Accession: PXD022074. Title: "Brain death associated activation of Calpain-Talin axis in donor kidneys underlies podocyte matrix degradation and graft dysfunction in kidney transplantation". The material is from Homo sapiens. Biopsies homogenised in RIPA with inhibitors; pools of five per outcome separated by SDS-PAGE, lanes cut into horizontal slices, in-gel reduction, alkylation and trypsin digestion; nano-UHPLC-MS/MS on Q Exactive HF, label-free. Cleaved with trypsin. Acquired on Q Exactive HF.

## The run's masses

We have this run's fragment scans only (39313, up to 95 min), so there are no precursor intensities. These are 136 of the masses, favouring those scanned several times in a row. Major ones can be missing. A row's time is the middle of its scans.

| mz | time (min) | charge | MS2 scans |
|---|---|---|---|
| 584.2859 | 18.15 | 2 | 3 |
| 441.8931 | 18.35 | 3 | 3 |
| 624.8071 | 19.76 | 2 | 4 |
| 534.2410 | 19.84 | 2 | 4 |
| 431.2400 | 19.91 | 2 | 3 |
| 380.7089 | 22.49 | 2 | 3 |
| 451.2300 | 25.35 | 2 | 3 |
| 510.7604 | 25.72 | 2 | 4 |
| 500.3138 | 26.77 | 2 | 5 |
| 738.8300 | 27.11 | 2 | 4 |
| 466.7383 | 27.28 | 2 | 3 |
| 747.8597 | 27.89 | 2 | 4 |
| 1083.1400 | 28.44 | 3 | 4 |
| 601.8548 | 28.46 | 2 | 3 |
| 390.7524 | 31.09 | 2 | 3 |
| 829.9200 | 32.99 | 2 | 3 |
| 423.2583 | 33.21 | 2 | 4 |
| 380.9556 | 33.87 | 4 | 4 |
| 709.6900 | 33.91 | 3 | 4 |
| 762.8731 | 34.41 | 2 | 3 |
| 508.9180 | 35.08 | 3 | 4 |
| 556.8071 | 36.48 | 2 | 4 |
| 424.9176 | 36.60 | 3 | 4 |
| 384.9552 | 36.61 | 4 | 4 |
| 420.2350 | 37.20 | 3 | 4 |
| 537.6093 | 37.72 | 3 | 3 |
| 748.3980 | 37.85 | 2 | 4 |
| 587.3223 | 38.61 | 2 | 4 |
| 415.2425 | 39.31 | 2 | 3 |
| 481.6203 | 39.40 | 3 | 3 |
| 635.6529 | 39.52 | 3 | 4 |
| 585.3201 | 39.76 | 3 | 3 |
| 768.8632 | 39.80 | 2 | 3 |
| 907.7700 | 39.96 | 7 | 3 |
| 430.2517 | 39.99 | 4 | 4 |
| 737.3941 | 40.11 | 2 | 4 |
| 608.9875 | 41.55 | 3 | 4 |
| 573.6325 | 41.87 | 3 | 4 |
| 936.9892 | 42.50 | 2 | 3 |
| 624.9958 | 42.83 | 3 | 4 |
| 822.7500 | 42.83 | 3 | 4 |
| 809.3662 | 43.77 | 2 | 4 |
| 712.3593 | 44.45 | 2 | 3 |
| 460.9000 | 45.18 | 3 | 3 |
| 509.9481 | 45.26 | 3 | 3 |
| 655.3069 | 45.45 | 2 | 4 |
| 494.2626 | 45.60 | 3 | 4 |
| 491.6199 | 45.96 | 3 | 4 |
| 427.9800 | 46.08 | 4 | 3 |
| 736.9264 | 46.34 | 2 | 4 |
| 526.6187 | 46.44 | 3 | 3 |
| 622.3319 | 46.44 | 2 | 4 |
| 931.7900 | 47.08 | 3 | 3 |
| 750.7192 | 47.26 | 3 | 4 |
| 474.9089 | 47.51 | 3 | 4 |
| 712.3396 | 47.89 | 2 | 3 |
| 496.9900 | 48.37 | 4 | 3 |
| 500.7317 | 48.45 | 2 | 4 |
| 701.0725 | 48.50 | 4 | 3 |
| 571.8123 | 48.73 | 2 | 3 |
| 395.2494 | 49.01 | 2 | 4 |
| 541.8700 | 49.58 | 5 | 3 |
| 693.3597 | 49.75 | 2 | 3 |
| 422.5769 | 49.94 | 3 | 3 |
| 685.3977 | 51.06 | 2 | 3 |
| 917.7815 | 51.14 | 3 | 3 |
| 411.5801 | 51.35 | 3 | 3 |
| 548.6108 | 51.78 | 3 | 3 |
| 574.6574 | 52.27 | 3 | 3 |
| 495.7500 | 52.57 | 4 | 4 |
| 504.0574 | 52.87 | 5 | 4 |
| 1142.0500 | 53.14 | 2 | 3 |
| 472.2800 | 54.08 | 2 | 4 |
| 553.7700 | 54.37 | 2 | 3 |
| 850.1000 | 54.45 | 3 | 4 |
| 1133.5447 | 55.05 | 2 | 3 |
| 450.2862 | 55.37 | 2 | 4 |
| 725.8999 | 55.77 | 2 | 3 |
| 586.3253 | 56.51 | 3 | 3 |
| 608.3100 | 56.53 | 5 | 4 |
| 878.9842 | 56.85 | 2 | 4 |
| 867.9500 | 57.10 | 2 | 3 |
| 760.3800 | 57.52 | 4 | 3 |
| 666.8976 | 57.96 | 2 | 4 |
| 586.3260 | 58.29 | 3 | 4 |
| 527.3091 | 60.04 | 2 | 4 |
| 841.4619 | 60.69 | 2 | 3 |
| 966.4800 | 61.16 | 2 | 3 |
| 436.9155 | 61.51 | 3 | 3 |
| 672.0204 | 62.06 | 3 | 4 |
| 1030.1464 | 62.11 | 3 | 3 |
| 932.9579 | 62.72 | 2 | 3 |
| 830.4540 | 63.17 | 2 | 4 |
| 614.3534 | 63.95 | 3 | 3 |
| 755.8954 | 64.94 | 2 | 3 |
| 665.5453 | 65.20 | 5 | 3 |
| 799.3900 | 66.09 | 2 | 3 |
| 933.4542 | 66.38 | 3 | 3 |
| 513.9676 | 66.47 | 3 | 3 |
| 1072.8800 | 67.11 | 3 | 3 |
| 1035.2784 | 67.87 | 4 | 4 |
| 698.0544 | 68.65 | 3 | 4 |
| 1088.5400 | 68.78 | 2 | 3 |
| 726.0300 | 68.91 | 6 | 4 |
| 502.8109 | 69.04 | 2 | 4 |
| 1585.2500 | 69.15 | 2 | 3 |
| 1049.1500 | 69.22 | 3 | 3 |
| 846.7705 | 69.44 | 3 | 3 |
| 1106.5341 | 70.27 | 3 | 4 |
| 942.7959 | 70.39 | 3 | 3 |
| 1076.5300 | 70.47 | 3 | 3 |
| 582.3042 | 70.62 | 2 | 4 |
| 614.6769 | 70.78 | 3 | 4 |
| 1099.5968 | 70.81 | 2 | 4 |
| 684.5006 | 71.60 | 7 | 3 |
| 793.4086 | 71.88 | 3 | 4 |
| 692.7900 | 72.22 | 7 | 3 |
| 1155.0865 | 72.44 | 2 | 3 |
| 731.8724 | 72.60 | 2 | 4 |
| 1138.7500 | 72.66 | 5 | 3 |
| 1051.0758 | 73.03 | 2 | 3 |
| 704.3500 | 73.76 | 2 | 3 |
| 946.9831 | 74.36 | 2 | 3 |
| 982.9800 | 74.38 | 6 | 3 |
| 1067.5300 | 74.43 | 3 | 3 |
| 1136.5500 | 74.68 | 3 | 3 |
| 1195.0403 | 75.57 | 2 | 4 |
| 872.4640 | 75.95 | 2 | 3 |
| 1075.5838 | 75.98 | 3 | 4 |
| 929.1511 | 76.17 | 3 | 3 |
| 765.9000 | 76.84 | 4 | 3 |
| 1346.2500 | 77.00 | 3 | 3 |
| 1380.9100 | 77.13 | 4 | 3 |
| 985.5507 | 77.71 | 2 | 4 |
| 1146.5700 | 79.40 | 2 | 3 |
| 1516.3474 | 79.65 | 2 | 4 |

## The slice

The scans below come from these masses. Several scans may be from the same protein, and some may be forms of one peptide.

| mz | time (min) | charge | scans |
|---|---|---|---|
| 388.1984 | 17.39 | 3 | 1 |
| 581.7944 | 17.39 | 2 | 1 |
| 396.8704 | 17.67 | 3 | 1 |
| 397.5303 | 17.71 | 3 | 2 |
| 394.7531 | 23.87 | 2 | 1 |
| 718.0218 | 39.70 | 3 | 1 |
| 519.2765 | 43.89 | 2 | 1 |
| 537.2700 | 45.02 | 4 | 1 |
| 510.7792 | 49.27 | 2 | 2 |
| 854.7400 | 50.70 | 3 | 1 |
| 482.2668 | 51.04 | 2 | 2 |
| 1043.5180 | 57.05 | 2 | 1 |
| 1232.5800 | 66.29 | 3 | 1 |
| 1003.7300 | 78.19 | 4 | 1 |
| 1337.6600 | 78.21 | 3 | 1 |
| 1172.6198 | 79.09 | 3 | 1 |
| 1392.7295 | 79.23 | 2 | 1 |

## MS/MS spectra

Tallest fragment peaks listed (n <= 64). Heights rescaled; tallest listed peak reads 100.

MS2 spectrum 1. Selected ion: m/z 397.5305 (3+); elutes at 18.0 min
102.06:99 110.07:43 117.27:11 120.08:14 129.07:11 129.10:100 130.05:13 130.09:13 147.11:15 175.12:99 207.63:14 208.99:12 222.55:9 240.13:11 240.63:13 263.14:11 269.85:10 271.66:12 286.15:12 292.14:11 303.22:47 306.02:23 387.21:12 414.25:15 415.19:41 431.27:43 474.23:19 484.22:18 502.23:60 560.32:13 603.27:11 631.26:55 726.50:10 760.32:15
Annotated peaks: 175.12 -> y1 +R, 303.22 -> y2 +K, 431.27 -> y3 +Q, 560.32 -> y4 +E, 130.05 -> b1 +[Formyl]-T, 286.15 -> b2 +R, 415.19 -> b3 +E, 502.23 -> b4 +S, 631.26 -> b5 +E, 760.32 -> b6 +E, 414.25 -> y3-NH3, 207.63 -> y3-NH3++, 271.66 -> y4-H2O++, 484.22 -> b4-H2O, 102.06 -> a1, 474.23 -> a4
Putative IDs:
1. [Formyl]-TRESEEQKR	0.90
From: Glutamate dehydrogenase 1, mitochondrial (GLUD1, P00367)

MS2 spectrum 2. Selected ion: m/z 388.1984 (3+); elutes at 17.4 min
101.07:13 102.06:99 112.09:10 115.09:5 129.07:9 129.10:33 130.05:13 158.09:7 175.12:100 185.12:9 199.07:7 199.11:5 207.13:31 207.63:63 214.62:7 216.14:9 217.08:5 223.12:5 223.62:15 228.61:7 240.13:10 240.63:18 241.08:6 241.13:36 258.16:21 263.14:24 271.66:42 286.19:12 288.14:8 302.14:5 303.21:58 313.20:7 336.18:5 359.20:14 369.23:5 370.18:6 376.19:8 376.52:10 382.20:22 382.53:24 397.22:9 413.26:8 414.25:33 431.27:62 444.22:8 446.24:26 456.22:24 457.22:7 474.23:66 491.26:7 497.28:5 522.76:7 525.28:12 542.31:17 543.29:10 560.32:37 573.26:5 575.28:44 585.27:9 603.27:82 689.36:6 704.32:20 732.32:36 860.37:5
Relative to scan 1, this peptide measures about 28.00 Da lighter. Recurring here: that scan's y1, y2, y3 and y4. Moved by the same mass: that scan's b2 to 258.16, b4 to 474.23, b5 to 603.27, b6 to 732.32.
Annotated peaks: 175.12 -> y1 +R, 303.21 -> y2 +K, 431.27 -> y3 +Q, 216.14 -> y3++, 560.32 -> y4 +E, 689.36 -> y5 +E, 258.16 -> b2 +TR, 474.23 -> b4 +ES, 603.27 -> b5 +E, 302.14 -> b5++, 732.32 -> b6 +E, 860.37 -> b7 +Q, 158.09 -> y1-NH3, 286.19 -> y2-NH3, 413.26 -> y3-H2O, 414.25 -> y3-NH3, 207.63 -> y3-NH3++, 542.31 -> y4-H2O, 543.29 -> y4-NH3, 271.66 -> y4-H2O++, 336.18 -> y5-H2O++, 444.22 -> y7-H2O++, 522.76 -> y8-NH3++, 241.13 -> b2-NH3, 456.22 -> b4-H2O, 228.61 -> b4-H2O++, 585.27 -> b5-H2O, 359.20 -> a3, 446.24 -> a4, 575.28 -> a5, 704.32 -> a6, 382.20 -> parent-H2O+++, 382.53 -> parent-NH3+++, 199.07 -> internal-ES-H2O, 217.08 -> internal-ES, 101.07 -> Imm-Q, 102.06 -> Imm-E, 112.09 -> Imm-R-NH3
Putative IDs:
1. TRESEEQKR	0.99
From: Glutamate dehydrogenase 1, mitochondrial (GLUD1, P00367)

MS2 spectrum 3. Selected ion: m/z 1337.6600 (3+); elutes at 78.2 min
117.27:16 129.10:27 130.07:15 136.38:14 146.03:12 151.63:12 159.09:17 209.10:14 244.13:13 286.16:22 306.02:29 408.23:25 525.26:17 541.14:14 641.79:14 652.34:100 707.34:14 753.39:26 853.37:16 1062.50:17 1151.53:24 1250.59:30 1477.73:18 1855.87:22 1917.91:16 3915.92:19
Annotated peaks: 408.23 -> y4, 652.34 -> y6 +PF, 753.39 -> y7 +T, 1151.53 -> y10 +TC[Carbamidomethyl]H, 1250.59 -> y11 +V, 1477.73 -> y13 +NI, 1855.87 -> y16 +NTY, 853.37 -> b7, 707.34 -> b12++, 129.10 -> y1-H2O, 1062.50 -> y18-NH3++, 525.26 -> b5-H2O, 641.79 -> b11-H2O++, 244.13 -> internal-DK, 286.16 -> internal-VW, 159.09 -> Imm-W
Putative IDs:
1. DLDKAM[Oxidation]YFTQALQAGTVWVNTYNIVTC[Carbamidomethyl]HTPFGGFK picked at isotope +1	0.80
From: Aldehyde dehydrogenase X, mitochondrial (ALDH1B1, P30837), if the peptide is right

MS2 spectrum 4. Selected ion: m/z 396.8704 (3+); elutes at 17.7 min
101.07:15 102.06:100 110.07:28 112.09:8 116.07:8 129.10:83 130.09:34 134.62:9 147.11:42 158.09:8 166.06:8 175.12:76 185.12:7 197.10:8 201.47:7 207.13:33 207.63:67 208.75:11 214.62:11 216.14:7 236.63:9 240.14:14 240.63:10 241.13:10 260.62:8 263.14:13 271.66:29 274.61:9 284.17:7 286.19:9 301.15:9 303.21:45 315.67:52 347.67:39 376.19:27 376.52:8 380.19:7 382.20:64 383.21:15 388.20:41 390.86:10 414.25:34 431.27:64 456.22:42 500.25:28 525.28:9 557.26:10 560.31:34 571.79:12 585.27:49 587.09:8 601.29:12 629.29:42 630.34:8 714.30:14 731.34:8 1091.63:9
Compared with scan 2, the neutral mass is about 26.02 Da heavier. The peaks in common include that scan's y1, y2, y3, y3++ and y4. Moved by the same mass: that scan's b2 to 284.17, b4 to 500.25, b5 to 629.29.
Annotated peaks: 175.12 -> y1 +R, 303.21 -> y2 +K, 431.27 -> y3 +Q, 216.14 -> y3++, 560.31 -> y4 +E, 284.17 -> b2 +[Delta:H(2)C(2)]-TR, 500.25 -> b4 +ES, 629.29 -> b5 +E, 158.09 -> y1-NH3, 286.19 -> y2-NH3, 414.25 -> y3-NH3, 207.63 -> y3-NH3++, 271.66 -> y4-H2O++, 380.19 -> y6-NH3++, 601.29 -> a5, 390.86 -> parent-H2O+++, 101.07 -> Imm-Q, 102.06 -> Imm-E, 112.09 -> Imm-R-NH3
Putative IDs:
1. [Delta:H(2)C(2)]-TRESEEQKR	0.75
From: Glutamate dehydrogenase 1, mitochondrial (GLUD1, P00367), if the peptide is right

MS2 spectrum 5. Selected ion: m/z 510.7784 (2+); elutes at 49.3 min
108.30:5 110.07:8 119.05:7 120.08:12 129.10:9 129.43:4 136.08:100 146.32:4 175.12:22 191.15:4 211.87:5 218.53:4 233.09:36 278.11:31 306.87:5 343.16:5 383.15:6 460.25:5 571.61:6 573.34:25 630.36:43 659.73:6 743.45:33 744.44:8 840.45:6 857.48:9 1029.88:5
Annotated peaks: 175.12 -> y1 +R, 460.25 -> y3 +D[Carbamidomethyl]L, 573.34 -> y4 +L, 630.36 -> y5 +G, 743.45 -> y6 +L, 857.48 -> y7 +N, 278.11 -> b2 +YN, 840.45 -> y7-NH3, 343.16 -> internal-GLD[Carbamidomethyl], 136.08 -> Imm-Y
Putative IDs:
1. YNLGLD[Carbamidomethyl]LR	0.75
From: Glutamate dehydrogenase 1, mitochondrial (GLUD1, P00367) (or a close relative), if the peptide is right

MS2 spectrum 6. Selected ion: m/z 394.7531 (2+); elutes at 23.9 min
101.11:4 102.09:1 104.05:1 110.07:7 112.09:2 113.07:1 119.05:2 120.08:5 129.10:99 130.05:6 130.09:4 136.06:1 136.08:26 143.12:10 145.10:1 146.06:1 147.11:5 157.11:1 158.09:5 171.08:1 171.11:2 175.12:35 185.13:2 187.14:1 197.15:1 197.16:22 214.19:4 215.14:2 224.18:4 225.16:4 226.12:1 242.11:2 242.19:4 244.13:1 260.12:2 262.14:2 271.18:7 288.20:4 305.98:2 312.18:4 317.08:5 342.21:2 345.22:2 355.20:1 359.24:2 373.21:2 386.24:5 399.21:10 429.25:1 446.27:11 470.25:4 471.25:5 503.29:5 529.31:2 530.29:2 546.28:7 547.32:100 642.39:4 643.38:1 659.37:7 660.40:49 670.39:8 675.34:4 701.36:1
Annotated peaks: 175.12 -> y1 +R, 288.20 -> y2 +L, 359.24 -> y3 +A, 446.27 -> y4 +S, 547.32 -> y5 +T, 660.40 -> y6 +I, 242.19 -> b2 +KI, 157.11 -> y1-H2O, 158.09 -> y1-NH3, 271.18 -> y2-NH3, 342.21 -> y3-NH3, 429.25 -> y4-NH3, 529.31 -> y5-H2O, 530.29 -> y5-NH3, 642.39 -> y6-H2O, 643.38 -> y6-NH3, 224.18 -> b2-H2O, 225.16 -> b2-NH3, 101.11 -> a1, 214.19 -> a2, 386.24 -> parent-NH3++, 185.13 -> internal-AL, 187.14 -> internal-IT-CO, 215.14 -> internal-IT, 242.11 -> internal-TSA-H2O, 260.12 -> internal-TSA, 373.21 -> internal-ITSA, 112.09 -> Imm-R-NH3
Putative IDs:
1. KITSALR	0.99
From: Signal recognition particle subunit SRP54 (SRP54, P61011)

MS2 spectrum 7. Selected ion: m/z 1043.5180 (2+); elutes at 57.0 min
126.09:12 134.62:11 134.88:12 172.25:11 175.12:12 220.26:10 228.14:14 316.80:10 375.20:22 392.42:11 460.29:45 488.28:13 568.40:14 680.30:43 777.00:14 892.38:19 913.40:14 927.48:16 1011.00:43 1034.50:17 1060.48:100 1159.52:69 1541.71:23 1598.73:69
Annotated peaks: 175.12 -> y1 +R, 680.30 -> y6, 892.38 -> y8 +PD, 1060.48 -> y10 +PA, 1159.52 -> y11 +V, 1541.71 -> y15, 1598.73 -> y16 +G, 228.14 -> b2 +[Acetyl]-KG, 375.20 -> b3 +F, 488.28 -> b4 +I, 927.48 -> b9, 460.29 -> a4, 1034.50 -> parent-H2O++
Putative IDs:
1. [Acetyl]-KGFIGPGIDVPAPDMSTGER	0.35
From: Glutamate dehydrogenase 1, mitochondrial (GLUD1, P00367), if the peptide is right

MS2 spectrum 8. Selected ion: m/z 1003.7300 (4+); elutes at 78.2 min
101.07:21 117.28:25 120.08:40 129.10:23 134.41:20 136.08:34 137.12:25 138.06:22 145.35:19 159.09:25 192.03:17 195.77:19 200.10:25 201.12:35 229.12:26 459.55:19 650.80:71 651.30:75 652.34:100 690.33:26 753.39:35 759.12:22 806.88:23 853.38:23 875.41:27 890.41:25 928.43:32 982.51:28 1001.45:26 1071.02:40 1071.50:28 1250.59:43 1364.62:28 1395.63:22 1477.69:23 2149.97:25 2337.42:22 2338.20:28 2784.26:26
Annotated peaks: 652.34 -> y6, 753.39 -> y7 +T, 1250.59 -> y11, 928.43 -> y16++, 1071.02 -> y18++ +WV, 229.12 -> b2 +DL, 853.38 -> b7, 650.80 -> b11++, 806.88 -> b14++ +LQA, 129.10 -> y1-H2O, 201.12 -> a2, 200.10 -> internal-QA, 101.07 -> Imm-Q, 120.08 -> Imm-F, 136.08 -> Imm-Y, 159.09 -> Imm-W, 651.30 -> b11++ 13C
Putative IDs:
1. DLDKAM[Oxidation]YFTQALQAGTVWVNTYNIVTC[Carbamidomethyl]HTPFGGFK picked at isotope +2	0.75
2. DLDKAM[Oxidation]YFTQALQ[Deamidated]AGTVWVNTYNIVTC[Carbamidomethyl]HTPFGGFK picked at isotope +1	0.05
The extra dalton could be deamidation or an isotope peak.
From: Aldehyde dehydrogenase X, mitochondrial (ALDH1B1, P30837), if the peptide is right

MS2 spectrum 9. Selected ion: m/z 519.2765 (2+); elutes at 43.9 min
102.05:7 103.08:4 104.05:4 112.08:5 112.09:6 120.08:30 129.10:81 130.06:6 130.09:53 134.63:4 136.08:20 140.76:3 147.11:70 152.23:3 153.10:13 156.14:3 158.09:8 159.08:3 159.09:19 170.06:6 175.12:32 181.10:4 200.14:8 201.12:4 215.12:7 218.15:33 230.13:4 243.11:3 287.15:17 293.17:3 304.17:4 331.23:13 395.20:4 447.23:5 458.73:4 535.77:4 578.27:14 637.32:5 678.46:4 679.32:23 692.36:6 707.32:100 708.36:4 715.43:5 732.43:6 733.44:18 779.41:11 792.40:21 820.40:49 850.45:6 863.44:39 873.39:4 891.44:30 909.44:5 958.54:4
Annotated peaks: 147.11 -> y1 +K, 218.15 -> y2 +A, 331.23 -> y3 +L, 692.36 -> y6 +TME, 447.23 -> b3 +[Acetyl]-RFT, 578.27 -> b4 +M, 707.32 -> b5 +E, 820.40 -> b6 +L, 891.44 -> b7 +A, 129.10 -> y1-H2O, 130.09 -> y1-NH3, 200.14 -> y2-H2O, 201.12 -> y2-NH3, 679.32 -> a5, 792.40 -> a6, 863.44 -> a7, 102.05 -> Imm-E, 104.05 -> Imm-M, 112.09 -> Imm-R-NH3, 120.08 -> Imm-F
Putative IDs:
1. [Acetyl]-RFTMELAK	0.80
From: Glutamate dehydrogenase 1, mitochondrial (GLUD1, P00367) (or a close relative), if the peptide is right

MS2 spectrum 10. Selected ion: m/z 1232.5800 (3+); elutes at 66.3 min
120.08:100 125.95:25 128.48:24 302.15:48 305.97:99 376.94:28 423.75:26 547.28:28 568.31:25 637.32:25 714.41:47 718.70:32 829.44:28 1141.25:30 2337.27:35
Annotated peaks: 714.41 -> y7, 829.44 -> y8 +D, 637.32 -> y12++, 547.28 -> b6, 302.15 -> b3-H2O, 120.08 -> Imm-F
Putative IDs:
1. ATFAGVQTEDWGQFMHIC[Carbamidomethyl]DIINTTQDGPKDAVK picked at isotope +2	0.30
2. ATFAGVQTEDWGQFMHIC[Carbamidomethyl]DIIN[Deamidated]TTQDGPKDAVK picked at isotope +1	0.15
3. ATFAGVQTEDWGQ[Deamidated]FMHIC[Carbamidomethyl]DIINTTQDGPKDAVK picked at isotope +1	0.05
4. ATFAGVQ[Deamidated]TEDWGQFMHIC[Carbamidomethyl]DIINTTQDGPKDAVK picked at isotope +1	0.05
The extra dalton could be deamidation or an isotope peak.
From: TOM1-like protein 1 (TOM1L1, O75674), if the peptide is right

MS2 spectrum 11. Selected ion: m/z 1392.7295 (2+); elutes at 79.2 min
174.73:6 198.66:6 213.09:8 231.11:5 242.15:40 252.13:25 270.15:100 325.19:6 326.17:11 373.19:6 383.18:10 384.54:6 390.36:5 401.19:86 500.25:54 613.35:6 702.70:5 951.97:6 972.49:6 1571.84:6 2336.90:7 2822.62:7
Annotated peaks: 972.49 -> y7, 270.15 -> b2 +[Acetyl]-NI, 401.19 -> b3 +M, 500.25 -> b4 +V, 252.13 -> b2-H2O, 383.18 -> b3-H2O, 242.15 -> a2, 373.19 -> a3, 213.09 -> internal-PD, 326.17 -> internal-IPD
Putative IDs:
1. [Acetyl]-NIMVIPDLYLNAGGVTVSYFEWLK	0.40
From: Glutamate dehydrogenase 1, mitochondrial (GLUD1, P00367), if the peptide is right

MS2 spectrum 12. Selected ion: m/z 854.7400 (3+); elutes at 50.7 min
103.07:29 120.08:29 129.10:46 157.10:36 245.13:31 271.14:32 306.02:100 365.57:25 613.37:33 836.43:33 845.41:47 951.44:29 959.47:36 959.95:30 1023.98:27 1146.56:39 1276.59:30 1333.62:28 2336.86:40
Annotated peaks: 836.43 -> y6, 951.44 -> y7 +D, 1276.59 -> y10 +PQ[Deamidated]V, 1333.62 -> y11 +G, 959.95 -> y16++, 1146.56 -> y19++ +PFE, 157.10 -> b2 +VG, 271.14 -> b3 +N, 129.10 -> a2, 245.13 -> internal-PF, 120.08 -> Imm-F
Putative IDs:
1. VGNPFELDTQQGPQ[Deamidated]VDKEQFER	0.45
2. VGNPFELDTQQGPQVDKEQFER picked at isotope +1	0.25
3. VGN[Deamidated]PFELDTQQGPQVDKEQFER	0.10
From: Aldehyde dehydrogenase X, mitochondrial (ALDH1B1, P30837), if the peptide is right

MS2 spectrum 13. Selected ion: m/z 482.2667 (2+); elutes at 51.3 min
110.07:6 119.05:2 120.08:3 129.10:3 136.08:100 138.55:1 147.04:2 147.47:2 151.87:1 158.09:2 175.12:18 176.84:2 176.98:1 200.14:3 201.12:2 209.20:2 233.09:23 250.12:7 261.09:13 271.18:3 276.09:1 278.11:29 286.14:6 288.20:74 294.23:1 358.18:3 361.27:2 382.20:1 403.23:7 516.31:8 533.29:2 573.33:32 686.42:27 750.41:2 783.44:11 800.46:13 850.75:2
Annotated peaks: 175.12 -> y1 +R, 288.20 -> y2 +L, 403.23 -> y3 +D, 516.31 -> y4 +L, 573.33 -> y5 +G, 686.42 -> y6 +L, 800.46 -> y7 +N, 278.11 -> b2 +YN, 158.09 -> y1-NH3, 271.18 -> y2-NH3, 783.44 -> y7-NH3, 261.09 -> b2-NH3, 250.12 -> a2, 286.14 -> internal-GLD, 136.08 -> Imm-Y
Putative IDs:
1. YNLGLDLR	0.99
From: Glutamate dehydrogenase 1, mitochondrial (GLUD1, P00367) (or a close relative)

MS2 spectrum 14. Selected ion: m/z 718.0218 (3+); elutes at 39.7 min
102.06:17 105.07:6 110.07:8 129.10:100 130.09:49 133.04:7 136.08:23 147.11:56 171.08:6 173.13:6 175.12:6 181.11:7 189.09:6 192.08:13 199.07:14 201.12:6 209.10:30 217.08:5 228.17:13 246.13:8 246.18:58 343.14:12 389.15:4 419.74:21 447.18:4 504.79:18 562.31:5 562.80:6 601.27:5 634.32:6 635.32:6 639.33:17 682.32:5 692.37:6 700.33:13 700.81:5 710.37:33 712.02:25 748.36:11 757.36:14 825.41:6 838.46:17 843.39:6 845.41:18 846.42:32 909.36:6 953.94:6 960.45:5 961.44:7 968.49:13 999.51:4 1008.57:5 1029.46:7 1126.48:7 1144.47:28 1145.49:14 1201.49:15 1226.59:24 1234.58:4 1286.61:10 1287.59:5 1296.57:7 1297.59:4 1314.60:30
Annotated peaks: 147.11 -> y1 +K, 246.18 -> y2 +V, 639.33 -> y5 +YTE, 710.37 -> y6 +A, 838.46 -> y7 +K, 419.74 -> y7++, 1008.57 -> y9 +GL, 504.79 -> y9++, 562.31 -> y10++ +D, 968.49 -> y18++, 217.08 -> b2 +ES, 601.27 -> b6, 843.39 -> b8 +EL, 1029.46 -> b10 +GE, 1144.47 -> b11 +D, 1201.49 -> b12 +G, 1314.60 -> b13 +L, 757.36 -> b15++ +KA, 953.94 -> b18++ +YTE, 129.10 -> y1-H2O, 130.09 -> y1-NH3, 228.17 -> y2-H2O, 692.37 -> y6-H2O, 199.07 -> b2-H2O, 1126.48 -> b11-H2O, 1296.57 -> b13-H2O, 748.36 -> b15-H2O++, 102.06 -> a1, 189.09 -> a2, 712.02 -> parent-H2O+++, 136.08 -> Imm-Y
Putative IDs:
1. ESGNGRELGEDGLKAYTEVK	0.99
From: Aldehyde dehydrogenase X, mitochondrial (ALDH1B1, P30837)

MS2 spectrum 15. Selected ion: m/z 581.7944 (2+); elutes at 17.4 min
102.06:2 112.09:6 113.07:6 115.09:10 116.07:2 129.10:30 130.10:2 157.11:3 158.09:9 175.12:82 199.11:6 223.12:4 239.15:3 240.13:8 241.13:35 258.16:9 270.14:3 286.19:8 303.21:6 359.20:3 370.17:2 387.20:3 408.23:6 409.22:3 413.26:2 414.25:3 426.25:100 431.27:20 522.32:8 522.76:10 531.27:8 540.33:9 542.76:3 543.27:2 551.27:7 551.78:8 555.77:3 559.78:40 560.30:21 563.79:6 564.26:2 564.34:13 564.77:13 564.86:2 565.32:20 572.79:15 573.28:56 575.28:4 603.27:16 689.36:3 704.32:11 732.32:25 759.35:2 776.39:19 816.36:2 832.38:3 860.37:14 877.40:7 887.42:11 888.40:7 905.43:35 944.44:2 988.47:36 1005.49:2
Same neutral mass as scan 2, at another charge and at about the same time. Shared peaks include scan 2's b2, b5, b6, b7, y1, y2, y3 and y5.
Annotated peaks: 175.12 -> y1 +R, 303.21 -> y2 +K, 431.27 -> y3 +Q, 689.36 -> y5 +EE, 776.39 -> y6 +S, 905.43 -> y7 +E, 531.27 -> y8++ +R, 258.16 -> b2 +TR, 387.20 -> b3 +E, 603.27 -> b5 +SE, 732.32 -> b6 +E, 860.37 -> b7 +Q, 988.47 -> b8 +K, 157.11 -> y1-H2O, 158.09 -> y1-NH3, 286.19 -> y2-NH3, 413.26 -> y3-H2O, 414.25 -> y3-NH3, 887.42 -> y7-H2O, 888.40 -> y7-NH3, 522.76 -> y8-NH3++, 241.13 -> b2-NH3, 370.17 -> b3-NH3, 359.20 -> a3, 575.28 -> a5, 704.32 -> a6, 832.38 -> a7, 572.79 -> parent-H2O++, 573.28 -> parent-NH3++, 102.06 -> Imm-E, 112.09 -> Imm-R-NH3
Putative IDs:
1. TRESEEQKR	0.99
From: Glutamate dehydrogenase 1, mitochondrial (GLUD1, P00367)

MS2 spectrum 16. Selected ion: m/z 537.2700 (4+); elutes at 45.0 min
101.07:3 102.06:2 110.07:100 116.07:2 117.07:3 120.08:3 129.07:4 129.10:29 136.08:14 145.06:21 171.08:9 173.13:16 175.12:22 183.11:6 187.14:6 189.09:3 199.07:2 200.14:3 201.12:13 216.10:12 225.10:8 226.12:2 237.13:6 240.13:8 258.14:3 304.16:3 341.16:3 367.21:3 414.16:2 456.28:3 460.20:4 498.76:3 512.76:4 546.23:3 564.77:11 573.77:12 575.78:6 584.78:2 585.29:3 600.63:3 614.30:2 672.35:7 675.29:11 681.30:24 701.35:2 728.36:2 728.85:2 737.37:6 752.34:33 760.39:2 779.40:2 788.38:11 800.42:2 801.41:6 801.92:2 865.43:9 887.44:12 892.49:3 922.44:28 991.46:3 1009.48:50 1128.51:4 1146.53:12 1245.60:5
Annotated peaks: 175.12 -> y1 +R, 304.16 -> y2 +E, 681.30 -> y5 +YT[Dehydrated]M, 341.16 -> y5++, 752.34 -> y6 +A, 865.43 -> y7 +L, 922.44 -> y8 +G, 1009.48 -> y9 +S, 1146.53 -> y10 +H, 573.77 -> y10++, 1245.60 -> y11 +V, 737.37 -> y13++ +DI, 801.41 -> y14++ +K, 201.12 -> b2 +IS, 258.14 -> b3 +G, 788.38 -> b8, 991.46 -> y9-H2O, 1128.51 -> y10-H2O, 564.77 -> y10-H2O++, 614.30 -> y11-H2O++, 728.36 -> y13-H2O++, 728.85 -> y13-NH3++, 183.11 -> b2-H2O, 240.13 -> b3-H2O, 173.13 -> a2, 760.39 -> a8, 101.07 -> internal-GA-CO, 117.07 -> internal-SG-CO, 129.07 -> internal-GA, 145.06 -> internal-SG, 216.10 -> internal-SGA, 225.10 -> internal-HS, 237.13 -> internal-VH, 456.28 -> internal-KDIV, 460.20 -> internal-SEKD, 102.06 -> Imm-E, 110.07 -> Imm-H, 136.08 -> Imm-Y
Putative IDs:
1. ISGASEKDIVHSGLAYT[Dehydrated]MER	0.85
From: Glutamate dehydrogenase 1, mitochondrial (GLUD1, P00367)

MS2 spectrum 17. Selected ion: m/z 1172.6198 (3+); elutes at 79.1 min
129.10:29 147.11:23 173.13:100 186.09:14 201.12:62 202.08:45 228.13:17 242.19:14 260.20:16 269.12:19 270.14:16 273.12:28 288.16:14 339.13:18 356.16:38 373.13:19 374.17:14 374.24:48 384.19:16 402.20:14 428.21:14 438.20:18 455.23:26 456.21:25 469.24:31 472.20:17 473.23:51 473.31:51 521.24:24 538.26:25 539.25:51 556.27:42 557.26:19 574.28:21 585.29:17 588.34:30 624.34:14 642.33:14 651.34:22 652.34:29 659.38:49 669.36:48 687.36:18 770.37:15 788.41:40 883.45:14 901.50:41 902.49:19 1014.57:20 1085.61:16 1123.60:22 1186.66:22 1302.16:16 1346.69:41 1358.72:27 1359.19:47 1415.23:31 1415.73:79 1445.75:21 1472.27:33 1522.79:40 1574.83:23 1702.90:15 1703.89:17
Annotated peaks: 147.11 -> y1 +K, 260.20 -> y2 +I, 374.24 -> y3 +N, 473.31 -> y4 +V, 588.34 -> y5 +D, 659.38 -> y6 +A, 788.41 -> y7 +E, 901.50 -> y8 +L, 1014.57 -> y9 +L, 1085.61 -> y10 +A, 1186.66 -> y11 +T, 1346.69 -> y12 +C[Carbamidomethyl], 1445.75 -> y13 +V, 1574.83 -> y14 +E, 1702.90 -> y15 +K, 1358.72 -> y24++, 1415.23 -> y25++ +I, 201.12 -> b2 +SL, 288.16 -> b3 +S, 402.20 -> b4 +N, 473.23 -> b5 +A, 574.28 -> b6 +T, 687.36 -> b7 +I, 129.10 -> y1-H2O, 242.19 -> y2-H2O, 270.14 -> b3-H2O, 384.19 -> b4-H2O, 455.23 -> b5-H2O, 456.21 -> b5-NH3, 556.27 -> b6-H2O, 557.26 -> b6-NH3, 669.36 -> b7-H2O, 173.13 -> a2, 186.09 -> internal-NA, 202.08 -> internal-SN, 228.13 -> internal-IN, 273.12 -> internal-SNA, 373.13 -> internal-NEE, 374.17 -> internal-SNAT, 472.20 -> internal-NEEV, 1415.73 -> y25++ 13C, 1703.89 -> y15 13C
Putative IDs:
1. SLSNATIINEEVLNAMLKEVC[Carbamidomethyl]TALLEADVNIK	0.99
From: Signal recognition particle subunit SRP54 (SRP54, P61011)

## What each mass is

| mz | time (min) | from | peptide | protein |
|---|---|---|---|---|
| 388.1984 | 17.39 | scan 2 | TRESEEQKR | GLUD1 |
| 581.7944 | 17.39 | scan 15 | TRESEEQKR | GLUD1 |
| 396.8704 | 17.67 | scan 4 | [Delta:H(2)C(2)]-TRESEEQKR (uncertain) | GLUD1, if the peptide is right |
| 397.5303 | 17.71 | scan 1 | [Formyl]-TRESEEQKR | GLUD1 |
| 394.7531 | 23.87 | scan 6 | KITSALR | SRP54 |
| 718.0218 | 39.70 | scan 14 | ESGNGRELGEDGLKAYTEVK | ALDH1B1 |
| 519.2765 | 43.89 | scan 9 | [Acetyl]-RFTMELAK (uncertain) | GLUD1 (or a close relative), if the peptide is right |
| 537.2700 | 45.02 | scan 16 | ISGASEKDIVHSGLAYT[Dehydrated]MER | GLUD1 |
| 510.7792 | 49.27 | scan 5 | YNLGLD[Carbamidomethyl]LR (uncertain) | GLUD1 (or a close relative), if the peptide is right |
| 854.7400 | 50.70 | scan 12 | VGNPFELDTQQGPQ[Deamidated]VDKEQFER (only a guess) | ALDH1B1, if the peptide is right |
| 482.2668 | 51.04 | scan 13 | YNLGLDLR | GLUD1 (or a close relative) |
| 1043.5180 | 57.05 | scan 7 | [Acetyl]-KGFIGPGIDVPAPDMSTGER (only a guess) | GLUD1, if the peptide is right |
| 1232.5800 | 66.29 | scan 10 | ATFAGVQTEDWGQFMHIC[Carbamidomethyl]DIINTTQDGPKDAVK picked at isotope +2 (only a guess) | TOM1L1, if the peptide is right |
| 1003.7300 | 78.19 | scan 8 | DLDKAM[Oxidation]YFTQALQAGTVWVNTYNIVTC[Carbamidomethyl]HTPFGGFK picked at isotope +2 (uncertain) | ALDH1B1, if the peptide is right |
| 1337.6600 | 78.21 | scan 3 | DLDKAM[Oxidation]YFTQALQAGTVWVNTYNIVTC[Carbamidomethyl]HTPFGGFK picked at isotope +1 (uncertain) | ALDH1B1, if the peptide is right |
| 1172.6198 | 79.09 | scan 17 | SLSNATIINEEVLNAMLKEVC[Carbamidomethyl]TALLEADVNIK | SRP54 |
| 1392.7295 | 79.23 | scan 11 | [Acetyl]-NIMVIPDLYLNAGGVTVSYFEWLK (only a guess) | GLUD1, if the peptide is right |

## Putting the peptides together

- Scans 1, 2, 13, 15 and 16: 3 peptides of Glutamate dehydrogenase 1, mitochondrial (GLUD1, P00367). These scans cover residues 91-99, 497-516 and 528-535 of its 558 residues. 1 of the peptides could also come from a close relative. Scans 4, 5, 7, 9 and 11 may belong here too.
- Scans 6 and 17: 2 peptides of Signal recognition particle subunit SRP54 (SRP54, P61011). These scans cover residues 9-47 of its 504 residues.